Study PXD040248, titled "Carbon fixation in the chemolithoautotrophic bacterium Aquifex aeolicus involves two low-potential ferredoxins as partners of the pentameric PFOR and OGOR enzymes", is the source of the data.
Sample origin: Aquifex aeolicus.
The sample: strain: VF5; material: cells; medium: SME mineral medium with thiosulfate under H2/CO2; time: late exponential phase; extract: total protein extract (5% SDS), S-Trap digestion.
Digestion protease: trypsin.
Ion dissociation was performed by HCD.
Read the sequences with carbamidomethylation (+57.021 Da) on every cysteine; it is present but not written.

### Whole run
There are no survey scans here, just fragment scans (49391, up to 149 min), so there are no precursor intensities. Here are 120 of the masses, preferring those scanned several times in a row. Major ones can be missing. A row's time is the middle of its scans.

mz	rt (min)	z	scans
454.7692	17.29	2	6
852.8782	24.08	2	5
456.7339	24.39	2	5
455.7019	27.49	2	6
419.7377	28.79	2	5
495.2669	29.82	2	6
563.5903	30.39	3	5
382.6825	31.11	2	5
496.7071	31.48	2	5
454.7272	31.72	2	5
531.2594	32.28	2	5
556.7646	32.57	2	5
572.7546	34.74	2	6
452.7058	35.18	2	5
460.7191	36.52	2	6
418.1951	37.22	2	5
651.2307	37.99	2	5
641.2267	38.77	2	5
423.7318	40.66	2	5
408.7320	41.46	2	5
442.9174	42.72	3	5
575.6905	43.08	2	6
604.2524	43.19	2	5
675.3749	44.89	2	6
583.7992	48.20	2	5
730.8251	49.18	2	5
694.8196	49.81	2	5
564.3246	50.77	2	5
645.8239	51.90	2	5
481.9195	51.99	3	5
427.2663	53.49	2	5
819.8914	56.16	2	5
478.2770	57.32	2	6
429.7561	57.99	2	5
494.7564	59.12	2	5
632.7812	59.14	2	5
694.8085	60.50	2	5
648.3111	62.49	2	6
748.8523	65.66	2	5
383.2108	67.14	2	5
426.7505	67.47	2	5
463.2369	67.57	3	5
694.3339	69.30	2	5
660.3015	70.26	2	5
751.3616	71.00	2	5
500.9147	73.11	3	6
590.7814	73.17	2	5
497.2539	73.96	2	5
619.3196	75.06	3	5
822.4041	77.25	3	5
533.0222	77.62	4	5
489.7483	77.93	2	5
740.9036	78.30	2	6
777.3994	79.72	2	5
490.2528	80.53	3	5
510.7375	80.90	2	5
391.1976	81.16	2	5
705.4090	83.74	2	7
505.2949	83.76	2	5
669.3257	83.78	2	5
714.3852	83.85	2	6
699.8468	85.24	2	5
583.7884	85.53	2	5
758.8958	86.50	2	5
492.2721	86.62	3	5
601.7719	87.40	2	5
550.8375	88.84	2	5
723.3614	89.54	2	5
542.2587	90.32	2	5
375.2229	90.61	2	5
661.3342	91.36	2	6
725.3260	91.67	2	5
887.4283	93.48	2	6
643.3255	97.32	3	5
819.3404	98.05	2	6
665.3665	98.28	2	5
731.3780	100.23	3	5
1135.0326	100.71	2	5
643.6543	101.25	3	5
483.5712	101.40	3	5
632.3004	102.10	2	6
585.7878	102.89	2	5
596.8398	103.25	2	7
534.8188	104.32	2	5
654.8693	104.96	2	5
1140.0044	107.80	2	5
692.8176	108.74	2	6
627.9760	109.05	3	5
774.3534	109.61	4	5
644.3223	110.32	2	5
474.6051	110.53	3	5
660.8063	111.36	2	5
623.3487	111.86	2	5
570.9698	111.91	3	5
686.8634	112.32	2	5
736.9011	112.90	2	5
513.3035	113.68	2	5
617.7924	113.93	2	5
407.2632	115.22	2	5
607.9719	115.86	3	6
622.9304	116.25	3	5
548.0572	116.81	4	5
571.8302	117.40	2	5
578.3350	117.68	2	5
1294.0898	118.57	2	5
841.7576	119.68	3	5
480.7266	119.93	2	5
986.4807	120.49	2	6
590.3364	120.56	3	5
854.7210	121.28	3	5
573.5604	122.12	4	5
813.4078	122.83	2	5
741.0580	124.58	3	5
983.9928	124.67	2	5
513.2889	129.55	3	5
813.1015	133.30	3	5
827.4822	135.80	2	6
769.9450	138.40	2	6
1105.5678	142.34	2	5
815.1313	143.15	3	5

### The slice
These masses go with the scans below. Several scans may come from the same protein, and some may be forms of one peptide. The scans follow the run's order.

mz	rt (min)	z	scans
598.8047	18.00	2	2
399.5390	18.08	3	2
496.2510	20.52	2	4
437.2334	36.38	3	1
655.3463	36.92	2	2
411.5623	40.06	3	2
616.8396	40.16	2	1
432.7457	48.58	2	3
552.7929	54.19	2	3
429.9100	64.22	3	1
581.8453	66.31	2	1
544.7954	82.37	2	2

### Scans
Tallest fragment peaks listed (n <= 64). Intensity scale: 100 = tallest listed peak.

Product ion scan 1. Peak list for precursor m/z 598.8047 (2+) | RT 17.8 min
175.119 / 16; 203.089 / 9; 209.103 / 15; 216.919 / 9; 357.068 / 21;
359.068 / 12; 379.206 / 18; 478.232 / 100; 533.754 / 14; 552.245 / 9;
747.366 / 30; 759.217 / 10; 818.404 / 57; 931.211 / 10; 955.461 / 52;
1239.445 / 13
Proposed peptide: LQHAQEVSER
Match confidence: very likely, 90%
Protein: ATP synthase subunit b (atpF, O67526)
Interpreted peaks: 478.23 [y8 2+]; 818.40 [y7]; 955.46 [y8]; 747.37 [y6]; 379.21 [b3]; 175.12 [y1]; 209.10 [int HA]; 533.75 [y9-NH3 2+]

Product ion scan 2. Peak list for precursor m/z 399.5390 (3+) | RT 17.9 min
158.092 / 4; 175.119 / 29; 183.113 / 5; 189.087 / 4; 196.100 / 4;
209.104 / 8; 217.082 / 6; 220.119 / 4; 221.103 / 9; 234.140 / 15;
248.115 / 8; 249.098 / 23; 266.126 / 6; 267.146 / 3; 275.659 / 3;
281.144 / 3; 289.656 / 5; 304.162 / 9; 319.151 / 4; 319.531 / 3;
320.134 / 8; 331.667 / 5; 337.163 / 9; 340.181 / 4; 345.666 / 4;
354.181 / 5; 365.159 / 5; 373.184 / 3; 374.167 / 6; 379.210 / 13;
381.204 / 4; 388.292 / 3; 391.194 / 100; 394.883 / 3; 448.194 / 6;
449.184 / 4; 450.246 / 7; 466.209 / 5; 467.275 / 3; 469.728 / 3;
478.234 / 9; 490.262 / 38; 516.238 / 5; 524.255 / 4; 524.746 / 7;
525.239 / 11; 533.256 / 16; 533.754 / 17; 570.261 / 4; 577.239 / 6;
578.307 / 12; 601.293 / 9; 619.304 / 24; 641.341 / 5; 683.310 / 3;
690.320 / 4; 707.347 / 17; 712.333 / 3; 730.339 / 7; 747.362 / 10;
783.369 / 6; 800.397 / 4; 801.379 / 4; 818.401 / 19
Same neutral mass as scan 1, in a different charge state and at about the same time. Recurring here: that scan's b3, y1, y6, y7 and y8 2+.
Proposed peptide: LQHAQEVSER
Match confidence: near certain, 99%
Protein: ATP synthase subunit b (atpF, O67526)
Interpreted peaks: 391.19 [y3]; 490.26 [y4]; 175.12 [y1]; 619.30 [y5]; 818.40 [y7]; 533.75 [y9-NH3 2+]; 707.35 [b6]; 533.26 [y9-H2O 2+]; 379.21 [b3]; 578.31 [b5]; 747.36 [y6]; 304.16 [y2]; 337.16 [int QHA]; 478.23 [y8 2+]; 601.29 [y5-H2O]; 209.10 [int HA]; 450.25 [b4]; 730.34 [y6-NH3]; 266.13 [int QH]; 217.08 [int SE]; 374.17 [y3-NH3]; 354.18 [b6 2+]; 289.66 [b5 2+]; 690.32 [b6-NH3]; 158.09 [y1-NH3]; 189.09 [int SE-CO]; 345.67 [b6-NH3 2+]; 800.40 [y7-H2O]; 801.38 [y7-NH3]; 196.10 [y3 2+]; 281.14 [b5-NH3 2+]; 373.18 [y3-H2O]

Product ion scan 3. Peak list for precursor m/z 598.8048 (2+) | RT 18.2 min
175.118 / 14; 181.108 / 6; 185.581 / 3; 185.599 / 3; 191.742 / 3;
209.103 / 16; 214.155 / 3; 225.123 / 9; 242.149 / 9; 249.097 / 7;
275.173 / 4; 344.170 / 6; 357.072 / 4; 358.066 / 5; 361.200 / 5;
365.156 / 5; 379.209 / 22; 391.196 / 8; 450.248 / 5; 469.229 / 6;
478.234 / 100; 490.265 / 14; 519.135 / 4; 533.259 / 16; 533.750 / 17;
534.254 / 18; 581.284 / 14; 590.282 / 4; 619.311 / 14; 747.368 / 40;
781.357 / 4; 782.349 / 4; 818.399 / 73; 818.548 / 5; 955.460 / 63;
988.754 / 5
The same neutral mass as scan 2, in a different charge state and at about the same time. Recurring here: scan 2's b4, y1, y3, y4, y5, y6, y7 and y8 2+.
Proposed peptide: LQHAQEVSER
Match confidence: near certain, 99%
Protein: ATP synthase subunit b (atpF, O67526)
Interpreted peaks: 478.23 [y8 2+]; 818.40 [y7]; 955.46 [y8]; 747.37 [y6]; 379.21 [b3]; 534.25 [y9-NH3 2+ isotope]; 533.75 [y9-NH3 2+]; 209.10 [int HA]; 533.26 [y9-H2O 2+]; 175.12 [y1]; 490.27 [y4]; 619.31 [y5]; 242.15 [b2]; 225.12 [b2-NH3]; 391.20 [y3]; 181.11 [int HA-CO]; 469.23 [y8-H2O 2+]; 450.25 [b4]; 361.20 [b3-H2O]; 590.28 [prec-NH3 2+]; 214.16 [a2]

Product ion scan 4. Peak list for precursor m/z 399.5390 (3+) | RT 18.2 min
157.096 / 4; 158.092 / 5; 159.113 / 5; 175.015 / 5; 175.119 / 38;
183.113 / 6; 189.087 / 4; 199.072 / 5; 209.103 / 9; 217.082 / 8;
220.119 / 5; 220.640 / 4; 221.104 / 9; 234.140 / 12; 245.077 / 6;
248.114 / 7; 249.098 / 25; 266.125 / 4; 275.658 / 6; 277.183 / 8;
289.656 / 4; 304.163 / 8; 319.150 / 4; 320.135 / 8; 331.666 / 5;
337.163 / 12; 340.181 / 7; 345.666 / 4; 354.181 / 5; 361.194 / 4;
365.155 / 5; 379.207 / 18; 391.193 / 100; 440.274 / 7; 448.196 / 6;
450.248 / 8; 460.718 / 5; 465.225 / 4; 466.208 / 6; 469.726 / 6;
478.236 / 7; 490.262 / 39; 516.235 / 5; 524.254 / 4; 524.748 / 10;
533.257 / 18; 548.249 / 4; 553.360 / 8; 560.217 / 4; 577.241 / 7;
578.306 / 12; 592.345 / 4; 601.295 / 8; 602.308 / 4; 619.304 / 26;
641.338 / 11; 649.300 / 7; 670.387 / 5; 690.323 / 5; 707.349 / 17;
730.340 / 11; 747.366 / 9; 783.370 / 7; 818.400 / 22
The same precursor as scan 2 and at about the same time. Recurring here: scan 2's y1, y2, y3, y4, y5, y6, y7 and y8 2+.
Proposed peptide: LQHAQEVSER
Match confidence: near certain, 99%
Protein: ATP synthase subunit b (atpF, O67526)
Interpreted peaks: 391.19 [y3]; 490.26 [y4]; 175.12 [y1]; 619.30 [y5]; 818.40 [y7]; 533.26 [y9-H2O 2+]; 379.21 [b3]; 707.35 [b6]; 578.31 [b5]; 337.16 [int QHA]; 730.34 [y6-NH3]; 747.37 [y6]; 209.10 [int HA]; 217.08 [int SE]; 601.30 [y5-H2O]; 304.16 [y2]; 450.25 [b4]; 478.24 [y8 2+]; 469.73 [y8-NH3 2+]; 466.21 [int HAQE]; 354.18 [b6 2+]; 690.32 [b6-NH3]; 158.09 [y1-NH3]; 199.07 [int SE-H2O]; 361.19 [b3-H2O]; 189.09 [int SE-CO]; 345.67 [b6-NH3 2+]; 266.13 [int QH]; 289.66 [b5 2+]; 465.23 [int QHAQ]

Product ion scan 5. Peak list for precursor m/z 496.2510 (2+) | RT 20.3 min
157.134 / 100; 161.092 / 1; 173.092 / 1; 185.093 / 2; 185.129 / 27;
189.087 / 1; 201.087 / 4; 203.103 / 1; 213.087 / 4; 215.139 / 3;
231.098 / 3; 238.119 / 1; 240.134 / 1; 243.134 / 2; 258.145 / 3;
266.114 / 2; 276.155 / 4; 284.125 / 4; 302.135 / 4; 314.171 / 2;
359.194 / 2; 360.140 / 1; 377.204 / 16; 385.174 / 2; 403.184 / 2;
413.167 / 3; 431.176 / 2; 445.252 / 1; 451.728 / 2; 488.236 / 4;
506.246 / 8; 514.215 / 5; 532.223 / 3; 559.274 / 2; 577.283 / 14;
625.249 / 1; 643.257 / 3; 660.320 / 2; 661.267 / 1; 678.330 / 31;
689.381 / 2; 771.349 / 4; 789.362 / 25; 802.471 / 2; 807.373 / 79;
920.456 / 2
Proposed peptide: AIETAETEK
Match confidence: near certain, 99%
Protein: ATP synthase subunit b (atpF, O67526)
Interpreted peaks: 157.13 [a2]; 807.37 [y7]; 678.33 [y6]; 185.13 [b2]; 789.36 [y7-H2O]; 377.20 [y3]; 577.28 [y5]; 506.25 [y4]; 213.09 [int ET-H2O]; 302.14 [int ETA]; 276.16 [y2]; 284.13 [int ETA-H2O]; 488.24 [y4-H2O]; 201.09 [int AE]; 258.15 [y2-H2O]; 231.10 [int ET]; 215.14 [int IE-CO]; 243.13 [int IE]; 314.17 [b3]; 431.18 [int ETAE]; 660.32 [y6-H2O]; 920.46 [y8]; 451.73 [y8-H2O 2+]; 559.27 [y5-H2O]; 403.18 [int TAET]; 359.19 [y3-H2O]; 173.09 [int TA]; 203.10 [int ET-CO]; 360.14 [int ETE]

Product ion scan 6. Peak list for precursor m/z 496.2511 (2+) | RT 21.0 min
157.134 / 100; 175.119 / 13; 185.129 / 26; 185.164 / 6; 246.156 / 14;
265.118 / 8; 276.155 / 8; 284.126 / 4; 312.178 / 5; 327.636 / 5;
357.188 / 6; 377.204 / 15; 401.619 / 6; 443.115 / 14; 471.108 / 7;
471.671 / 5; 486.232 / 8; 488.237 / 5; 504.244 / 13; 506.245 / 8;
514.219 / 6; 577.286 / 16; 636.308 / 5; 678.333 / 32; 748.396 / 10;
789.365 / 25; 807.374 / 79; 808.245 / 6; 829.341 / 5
The same precursor as scan 5. Shared peaks include scan 5's b2, y2, y3, y4, y5, y6 and y7.
Proposed peptide: AIETAETEK
Match confidence: near certain, 99%
Protein: ATP synthase subunit b (atpF, O67526)
Interpreted peaks: 157.13 [a2]; 807.37 [y7]; 678.33 [y6]; 185.13 [b2]; 789.37 [y7-H2O]; 577.29 [y5]; 377.20 [y3]; 276.16 [y2]; 506.25 [y4]; 488.24 [y4-H2O]

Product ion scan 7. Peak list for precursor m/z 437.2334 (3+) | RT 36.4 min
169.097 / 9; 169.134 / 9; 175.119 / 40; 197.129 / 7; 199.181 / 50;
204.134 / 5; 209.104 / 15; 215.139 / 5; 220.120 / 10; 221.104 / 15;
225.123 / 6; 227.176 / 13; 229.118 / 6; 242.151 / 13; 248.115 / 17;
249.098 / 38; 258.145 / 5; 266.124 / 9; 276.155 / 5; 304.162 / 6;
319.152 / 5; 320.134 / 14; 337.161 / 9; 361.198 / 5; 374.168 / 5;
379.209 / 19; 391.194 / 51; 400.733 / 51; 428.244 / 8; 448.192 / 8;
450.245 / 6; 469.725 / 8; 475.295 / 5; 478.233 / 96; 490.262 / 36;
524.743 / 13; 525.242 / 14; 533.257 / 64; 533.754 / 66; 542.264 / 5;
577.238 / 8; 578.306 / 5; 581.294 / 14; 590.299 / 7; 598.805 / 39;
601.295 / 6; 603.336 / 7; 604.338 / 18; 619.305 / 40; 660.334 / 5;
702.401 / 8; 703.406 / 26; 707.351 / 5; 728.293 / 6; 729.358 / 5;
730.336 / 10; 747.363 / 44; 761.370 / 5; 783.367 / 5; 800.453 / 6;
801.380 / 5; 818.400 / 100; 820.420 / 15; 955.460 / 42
Compared with scan 2, the neutral mass is about 113.08 Da heavier. The peaks in common include that scan's y1, y2, y3, y4, y5, y6, y7 and y8 2+.
Proposed peptide: ILQHAQEVSER
Match confidence: near certain, 99%
Protein: ATP synthase subunit b (atpF, O67526)
Interpreted peaks: 818.40 [y7]; 478.23 [y8 2+]; 533.75 [y9-NH3 2+]; 533.26 [y9-H2O 2+]; 391.19 [y3]; 199.18 [a2]; 747.36 [y6]; 955.46 [y8]; 175.12 [y1]; 619.31 [y5]; 598.81 [y10 2+]; 490.26 [y4]; 379.21 [int LQH]; 209.10 [int HA]; 242.15 [int LQ]; 227.18 [b2]; 730.34 [y6-NH3]; 337.16 [int QHA]; 266.12 [int QH]; 469.73 [y8-NH3 2+]; 450.25 [int LQHA]; 229.12 [int EV]; 304.16 [y2]; 601.30 [y5-H2O]; 801.38 [y7-NH3]; 729.36 [y6-H2O]; 542.26 [y9 2+]; 374.17 [y3-NH3]

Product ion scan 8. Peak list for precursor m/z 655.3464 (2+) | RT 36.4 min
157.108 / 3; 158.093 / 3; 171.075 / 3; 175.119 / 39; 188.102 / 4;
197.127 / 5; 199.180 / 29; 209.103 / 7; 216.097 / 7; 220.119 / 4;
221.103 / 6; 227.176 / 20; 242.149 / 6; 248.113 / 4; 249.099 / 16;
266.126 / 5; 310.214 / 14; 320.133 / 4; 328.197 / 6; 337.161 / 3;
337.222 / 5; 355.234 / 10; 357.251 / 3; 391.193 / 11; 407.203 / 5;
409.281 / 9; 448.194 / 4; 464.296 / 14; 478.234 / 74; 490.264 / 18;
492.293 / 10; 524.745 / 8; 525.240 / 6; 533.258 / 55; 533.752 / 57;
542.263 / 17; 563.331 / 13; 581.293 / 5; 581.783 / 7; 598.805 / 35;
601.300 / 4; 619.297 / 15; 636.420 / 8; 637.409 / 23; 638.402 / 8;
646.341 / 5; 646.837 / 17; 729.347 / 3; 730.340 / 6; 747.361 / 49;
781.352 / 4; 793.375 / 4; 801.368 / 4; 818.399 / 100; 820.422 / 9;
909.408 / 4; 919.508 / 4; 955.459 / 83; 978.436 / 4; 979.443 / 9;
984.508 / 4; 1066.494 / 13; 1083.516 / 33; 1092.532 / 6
The same neutral mass as scan 7, at another charge and at about the same time. Shared peaks include scan 7's y3, y4, y6, y7, y8, y8 2+, y9 2+ and y10 2+.
Proposed peptide: ILQHAQEVSER
Match confidence: near certain, 99%
Protein: ATP synthase subunit b (atpF, O67526)
Interpreted peaks: 818.40 [y7]; 955.46 [y8]; 478.23 [y8 2+]; 533.75 [y9-NH3 2+]; 533.26 [y9-H2O 2+]; 747.36 [y6]; 175.12 [y1]; 598.81 [y10 2+]; 1083.52 [y9]; 199.18 [a2]; 227.18 [b2]; 490.26 [y4]; 646.84 [prec-NH3 2+]; 542.26 [y9 2+]; 464.30 [a4]; 1066.49 [y9-NH3]; 563.33 [b5]; 391.19 [y3]; 492.29 [b4]; 355.23 [b3]; 209.10 [int HA]; 242.15 [int LQ]; 730.34 [y6-NH3]; 646.34 [prec-H2O 2+]; 266.13 [int QH]; 337.22 [b3-H2O]; 801.37 [y7-NH3]; 919.51 [b8]; 601.30 [y5-H2O]; 729.35 [y6-H2O]; 158.09 [y1-NH3]; 337.16 [int QHA]; 157.11 [y1-H2O]

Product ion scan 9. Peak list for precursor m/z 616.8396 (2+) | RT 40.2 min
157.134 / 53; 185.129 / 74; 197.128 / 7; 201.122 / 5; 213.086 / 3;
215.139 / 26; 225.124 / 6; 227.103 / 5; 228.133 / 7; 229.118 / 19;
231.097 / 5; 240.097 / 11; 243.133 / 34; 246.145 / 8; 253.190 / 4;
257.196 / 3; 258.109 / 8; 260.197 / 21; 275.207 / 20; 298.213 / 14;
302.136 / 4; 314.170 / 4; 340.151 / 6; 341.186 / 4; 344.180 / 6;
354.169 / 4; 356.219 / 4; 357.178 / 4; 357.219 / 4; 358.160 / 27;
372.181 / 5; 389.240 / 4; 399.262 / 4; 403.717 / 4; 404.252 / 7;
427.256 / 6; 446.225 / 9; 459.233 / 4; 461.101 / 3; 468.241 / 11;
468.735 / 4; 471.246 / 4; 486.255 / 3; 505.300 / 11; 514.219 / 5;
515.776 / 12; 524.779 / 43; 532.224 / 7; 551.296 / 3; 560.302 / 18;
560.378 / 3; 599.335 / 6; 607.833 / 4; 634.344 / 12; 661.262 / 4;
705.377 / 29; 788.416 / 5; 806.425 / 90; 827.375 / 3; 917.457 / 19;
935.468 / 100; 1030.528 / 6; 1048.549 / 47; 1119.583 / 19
Proposed peptide: LAIETAETEKK
Match confidence: near certain, 99%
Protein: ATP synthase subunit b (atpF, O67526)
Interpreted peaks: 935.47 [y8]; 806.43 [y7]; 185.13 [b2]; 157.13 [a2]; 1048.55 [y9]; 524.78 [y9 2+]; 243.13 [int IE]; 705.38 [y6]; 215.14 [int IE-CO]; 275.21 [y2]; 1119.58 [y10]; 917.46 [y8-H2O]; 560.30 [y10 2+]; 298.21 [b3]; 634.34 [y5]; 515.78 [y9-H2O 2+]; 468.24 [y8 2+]; 505.30 [y4]; 404.25 [y3]; 344.18 [int IET]; 1030.53 [y9-H2O]; 427.26 [b4]; 225.12 [int IE-H2O]; 599.34 [b6]; 788.42 [y7-H2O]; 231.10 [int ET]; 403.72 [y7 2+]; 314.17 [int AIE]; 459.23 [y8-H2O 2+]; 302.14 [int ETA]; 607.83 [prec-H2O 2+]; 399.26 [a4]; 257.20 [y2-H2O]; 551.30 [y10-H2O 2+]; 213.09 [int ET-H2O]

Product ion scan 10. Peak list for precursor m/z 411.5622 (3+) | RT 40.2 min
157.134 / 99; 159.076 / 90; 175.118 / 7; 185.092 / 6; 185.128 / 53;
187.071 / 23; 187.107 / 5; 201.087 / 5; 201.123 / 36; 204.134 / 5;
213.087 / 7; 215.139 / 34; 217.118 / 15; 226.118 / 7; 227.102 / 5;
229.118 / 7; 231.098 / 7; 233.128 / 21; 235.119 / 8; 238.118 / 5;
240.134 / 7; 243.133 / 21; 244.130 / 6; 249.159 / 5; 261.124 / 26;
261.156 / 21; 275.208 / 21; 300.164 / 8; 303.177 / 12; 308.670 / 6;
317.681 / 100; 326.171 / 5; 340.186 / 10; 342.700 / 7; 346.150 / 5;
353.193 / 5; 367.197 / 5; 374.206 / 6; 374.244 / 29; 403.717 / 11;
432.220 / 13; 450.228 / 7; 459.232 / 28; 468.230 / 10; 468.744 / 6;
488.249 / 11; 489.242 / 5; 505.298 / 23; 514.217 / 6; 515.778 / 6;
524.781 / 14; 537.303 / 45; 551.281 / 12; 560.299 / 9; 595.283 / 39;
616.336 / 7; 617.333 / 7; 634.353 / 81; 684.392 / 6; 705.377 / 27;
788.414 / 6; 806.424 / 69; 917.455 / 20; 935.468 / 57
Same neutral mass as scan 9, at another charge and at about the same time. Recurring here: scan 9's y2, y4, y6, y7, y7 2+, y8, y9 2+ and y10 2+.
Proposed peptide: LAIETAETEKK
Match confidence: near certain, 99%
Protein: ATP synthase subunit b (atpF, O67526)
Interpreted peaks: 157.13 [a2]; 806.42 [y7]; 935.47 [y8]; 185.13 [b2]; 215.14 [int IE-CO]; 459.23 [y8-H2O 2+]; 705.38 [y6]; 505.30 [y4]; 243.13 [int IE]; 275.21 [y2]; 917.46 [y8-H2O]; 524.78 [y9 2+]; 403.72 [y7 2+]; 560.30 [y10 2+]; 213.09 [int ET-H2O]; 616.34 [y5-H2O]; 231.10 [int ET]; 515.78 [y9-H2O 2+]; 788.41 [y7-H2O]; 308.67 [y5-H2O 2+]; 201.09 [int AE]; 353.19 [y6 2+]

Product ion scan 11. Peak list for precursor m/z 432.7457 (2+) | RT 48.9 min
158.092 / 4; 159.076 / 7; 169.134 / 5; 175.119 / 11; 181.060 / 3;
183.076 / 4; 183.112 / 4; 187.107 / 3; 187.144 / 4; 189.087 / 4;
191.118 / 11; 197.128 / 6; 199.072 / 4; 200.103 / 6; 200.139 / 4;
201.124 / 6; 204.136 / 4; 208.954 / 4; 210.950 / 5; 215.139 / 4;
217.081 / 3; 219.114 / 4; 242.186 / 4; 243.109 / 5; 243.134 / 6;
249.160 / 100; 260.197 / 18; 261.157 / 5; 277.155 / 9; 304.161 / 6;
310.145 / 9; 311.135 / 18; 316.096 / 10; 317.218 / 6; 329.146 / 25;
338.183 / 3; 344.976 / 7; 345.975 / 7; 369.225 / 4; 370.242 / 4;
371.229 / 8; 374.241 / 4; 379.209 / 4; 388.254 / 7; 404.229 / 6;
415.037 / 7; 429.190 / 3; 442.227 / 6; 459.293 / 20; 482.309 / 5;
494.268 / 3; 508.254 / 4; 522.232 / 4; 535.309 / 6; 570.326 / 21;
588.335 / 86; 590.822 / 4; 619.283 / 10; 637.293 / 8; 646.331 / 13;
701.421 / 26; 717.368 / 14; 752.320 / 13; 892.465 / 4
Proposed peptide: YIEAQLK
Match confidence: near certain, 99%
Protein: ATP synthase subunit b (atpF, O67526)
Interpreted peaks: 249.16 [a2]; 588.34 [y5]; 701.42 [y6]; 329.15 [int EAQ]; 570.33 [y5-H2O]; 459.29 [y4]; 311.14 [int EAQ-H2O]; 260.20 [y2]; 277.16 [b2]; 371.23 [y3-NH3]; 388.25 [y3]; 442.23 [int IEAQ]; 243.13 [int IE]; 200.10 [int AQ]; 215.14 [int IE-CO]; 370.24 [y3-H2O]; 242.19 [y2-H2O]

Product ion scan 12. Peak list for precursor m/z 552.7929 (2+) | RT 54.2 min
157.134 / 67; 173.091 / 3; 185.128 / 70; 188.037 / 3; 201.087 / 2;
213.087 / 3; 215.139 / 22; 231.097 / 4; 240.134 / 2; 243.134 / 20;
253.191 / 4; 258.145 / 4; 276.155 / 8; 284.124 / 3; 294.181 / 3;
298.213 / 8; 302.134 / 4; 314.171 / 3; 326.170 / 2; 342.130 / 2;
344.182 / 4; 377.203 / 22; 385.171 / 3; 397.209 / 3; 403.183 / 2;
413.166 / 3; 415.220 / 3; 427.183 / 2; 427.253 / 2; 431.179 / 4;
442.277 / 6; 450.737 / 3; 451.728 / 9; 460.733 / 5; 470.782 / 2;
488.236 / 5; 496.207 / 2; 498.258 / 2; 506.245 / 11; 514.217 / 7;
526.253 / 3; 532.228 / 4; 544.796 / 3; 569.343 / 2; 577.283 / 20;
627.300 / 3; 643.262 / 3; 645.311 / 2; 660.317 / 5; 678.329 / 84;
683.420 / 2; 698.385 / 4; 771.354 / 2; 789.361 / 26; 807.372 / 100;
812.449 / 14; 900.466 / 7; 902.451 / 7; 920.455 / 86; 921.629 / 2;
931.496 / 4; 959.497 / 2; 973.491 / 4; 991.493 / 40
Compared with scan 6, this peptide measures about 113.08 Da heavier. The peaks in common include that scan's y2, y3, y4, y5, y6 and y7. Moved by the same mass: scan 6's b2 to 298.21 (b3 here).
Proposed peptide: LAIETAETEK
Match confidence: near certain, 99%
Protein: ATP synthase subunit b (atpF, O67526)
Interpreted peaks: 807.37 [y7]; 920.46 [y8]; 678.33 [y6]; 185.13 [b2]; 157.13 [a2]; 991.49 [y9]; 789.36 [y7-H2O]; 377.20 [y3]; 215.14 [int IE-CO]; 577.28 [y5]; 243.13 [int IE]; 506.25 [y4]; 451.73 [y8-H2O 2+]; 276.16 [y2]; 298.21 [b3]; 902.45 [y8-H2O]; 460.73 [y8 2+]; 660.32 [y6-H2O]; 488.24 [y4-H2O]; 302.13 [int ETA]; 973.49 [y9-H2O]; 344.18 [int IET]; 431.18 [int ETAE]; 258.15 [y2-H2O]; 231.10 [int ET]; 314.17 [int AIE]; 284.12 [int ETA-H2O]; 415.22 [int AIET]; 213.09 [int ET-H2O]; 173.09 [int TA]; 201.09 [int AE]; 326.17 [int IET-H2O]; 403.18 [int TAET]; 427.25 [b4]

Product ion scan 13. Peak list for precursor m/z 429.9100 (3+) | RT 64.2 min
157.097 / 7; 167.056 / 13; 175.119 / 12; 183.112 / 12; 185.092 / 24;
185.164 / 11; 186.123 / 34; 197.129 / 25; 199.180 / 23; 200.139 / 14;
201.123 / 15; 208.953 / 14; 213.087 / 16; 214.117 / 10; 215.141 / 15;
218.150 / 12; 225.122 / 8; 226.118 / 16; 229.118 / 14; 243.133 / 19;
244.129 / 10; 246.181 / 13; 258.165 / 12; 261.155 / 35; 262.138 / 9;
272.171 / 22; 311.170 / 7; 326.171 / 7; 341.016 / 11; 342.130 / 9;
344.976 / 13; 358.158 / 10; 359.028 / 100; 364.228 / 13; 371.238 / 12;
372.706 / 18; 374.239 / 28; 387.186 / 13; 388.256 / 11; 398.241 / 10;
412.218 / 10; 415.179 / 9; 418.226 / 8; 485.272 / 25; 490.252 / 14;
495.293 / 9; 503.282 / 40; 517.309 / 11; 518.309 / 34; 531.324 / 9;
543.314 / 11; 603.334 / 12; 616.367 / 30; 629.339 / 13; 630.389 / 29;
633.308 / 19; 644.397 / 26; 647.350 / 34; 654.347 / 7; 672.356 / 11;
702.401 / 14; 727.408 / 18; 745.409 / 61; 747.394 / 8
Proposed peptide: AKETIEIELNK
Match confidence: near certain, 99%
Protein: ATP synthase subunit b (atpF, O67526)
Interpreted peaks: 745.41 [y6]; 503.28 [y4]; 261.16 [y2]; 616.37 [y5]; 374.24 [y3]; 485.27 [y4-H2O]; 200.14 [b2]; 183.11 [b2-NH3]; 672.36 [b6]; 543.31 [b5]; 244.13 [y2-NH3]; 412.22 [b4-H2O]; 311.17 [b3-H2O]; 654.35 [b6-H2O]

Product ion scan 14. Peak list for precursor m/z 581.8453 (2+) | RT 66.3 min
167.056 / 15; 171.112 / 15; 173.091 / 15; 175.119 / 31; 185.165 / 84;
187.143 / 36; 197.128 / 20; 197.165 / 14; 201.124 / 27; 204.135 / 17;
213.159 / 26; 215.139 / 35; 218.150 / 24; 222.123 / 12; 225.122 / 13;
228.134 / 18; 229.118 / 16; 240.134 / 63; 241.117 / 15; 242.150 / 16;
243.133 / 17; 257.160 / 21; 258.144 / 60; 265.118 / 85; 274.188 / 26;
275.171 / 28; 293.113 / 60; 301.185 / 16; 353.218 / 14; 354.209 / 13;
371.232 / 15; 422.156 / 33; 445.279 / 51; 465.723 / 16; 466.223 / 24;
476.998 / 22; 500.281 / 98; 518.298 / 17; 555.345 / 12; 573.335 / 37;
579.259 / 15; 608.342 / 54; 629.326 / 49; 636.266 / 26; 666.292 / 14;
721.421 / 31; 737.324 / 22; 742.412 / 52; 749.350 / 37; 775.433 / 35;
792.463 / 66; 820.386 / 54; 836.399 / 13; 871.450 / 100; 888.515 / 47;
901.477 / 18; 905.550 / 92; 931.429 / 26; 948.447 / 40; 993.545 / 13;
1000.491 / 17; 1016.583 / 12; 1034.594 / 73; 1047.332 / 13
Proposed peptide: KELALYGIQK
Match confidence: near certain, 99%
Protein: ATP synthase subunit b (atpF, O67526)
Interpreted peaks: 500.28 [b9-NH3 2+]; 905.55 [y8]; 1034.59 [y9]; 792.46 [y7]; 240.13 [b2-H2O]; 258.14 [b2]; 608.34 [y5]; 445.28 [y4]; 888.52 [b8]; 573.34 [prec-NH3 2+]; 775.43 [b7]; 721.42 [y6]; 275.17 [y2]; 257.16 [y2-H2O]; 371.23 [b3]; 241.12 [b2-NH3]; 353.22 [b3-H2O]; 354.21 [b3-NH3]; 555.35 [b5]; 1016.58 [b9]

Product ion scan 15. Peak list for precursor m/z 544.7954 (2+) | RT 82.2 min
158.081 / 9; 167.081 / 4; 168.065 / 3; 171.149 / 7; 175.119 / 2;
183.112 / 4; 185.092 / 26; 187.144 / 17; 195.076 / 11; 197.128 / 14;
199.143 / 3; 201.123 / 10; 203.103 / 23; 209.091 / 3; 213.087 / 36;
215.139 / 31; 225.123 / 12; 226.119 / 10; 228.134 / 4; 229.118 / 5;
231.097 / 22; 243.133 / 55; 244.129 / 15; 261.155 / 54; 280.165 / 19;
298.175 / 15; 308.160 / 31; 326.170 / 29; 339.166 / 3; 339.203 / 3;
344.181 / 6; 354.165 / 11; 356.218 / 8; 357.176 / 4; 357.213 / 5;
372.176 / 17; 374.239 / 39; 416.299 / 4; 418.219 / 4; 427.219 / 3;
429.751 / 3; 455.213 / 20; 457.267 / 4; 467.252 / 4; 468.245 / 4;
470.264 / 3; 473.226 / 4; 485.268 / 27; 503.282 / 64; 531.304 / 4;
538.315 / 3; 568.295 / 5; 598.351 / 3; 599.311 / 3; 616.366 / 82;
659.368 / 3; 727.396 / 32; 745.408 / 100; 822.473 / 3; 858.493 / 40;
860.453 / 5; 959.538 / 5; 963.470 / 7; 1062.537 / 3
Against scan 13, the neutral mass is about 199.13 Da lighter. Shared peaks include that scan's y2, y3, y4, y5 and y6. Moved by the same mass: that scan's b5 to 344.18 (b3 here), b6 to 473.23 (b4 here).
Proposed peptide: ETIEIELNK
Match confidence: near certain, 99%
Protein: ATP synthase subunit b (atpF, O67526)
Interpreted peaks: 745.41 [y6]; 616.37 [y5]; 503.28 [y4]; 243.13 [int IE]; 261.16 [y2]; 858.49 [y7]; 374.24 [y3]; 213.09 [b2-H2O]; 727.40 [y6-H2O]; 215.14 [int TI]; 326.17 [b3-H2O]; 485.27 [y4-H2O]; 203.10 [a2]; 231.10 [b2]; 455.21 [b4-H2O]; 372.18 [int EIE]; 187.14 [int TI-CO]; 244.13 [y2-NH3]; 197.13 [int TI-H2O]; 225.12 [int IE-H2O]; 354.17 [int EIE-H2O]; 356.22 [int IEI]; 344.18 [b3]; 959.54 [y8]; 568.30 [b5-H2O]; 357.21 [y3-NH3]; 228.13 [int LN]; 473.23 [b4]; 357.18 [int ELN]; 457.27 [int TIEI]; 429.75 [y7 2+]; 339.17 [int ELN-H2O]; 598.35 [y5-H2O]; 470.26 [int IELN]

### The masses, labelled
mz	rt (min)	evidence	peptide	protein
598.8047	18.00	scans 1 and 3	LQHAQEVSER	atpF
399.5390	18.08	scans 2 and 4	LQHAQEVSER	atpF
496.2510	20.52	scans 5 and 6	AIETAETEK	atpF
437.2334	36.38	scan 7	ILQHAQEVSER	atpF
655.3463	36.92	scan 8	ILQHAQEVSER	atpF
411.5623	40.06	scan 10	LAIETAETEKK	atpF
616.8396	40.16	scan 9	LAIETAETEKK	atpF
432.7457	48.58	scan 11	YIEAQLK	atpF
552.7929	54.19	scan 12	LAIETAETEK	atpF
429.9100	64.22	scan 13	AKETIEIELNK	atpF
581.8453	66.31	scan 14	KELALYGIQK	atpF
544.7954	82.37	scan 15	ETIEIELNK	atpF

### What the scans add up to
- Scans 1, 2, 3, 4, 5, 6, 7, 8, 9, 10, 11, 12, 13, 14 and 15: 9 peptides of ATP synthase subunit b (atpF, O67526). These scans cover residues 100-110, 112-122, 127-137, 140-149 and 171-177 of its 185 residues.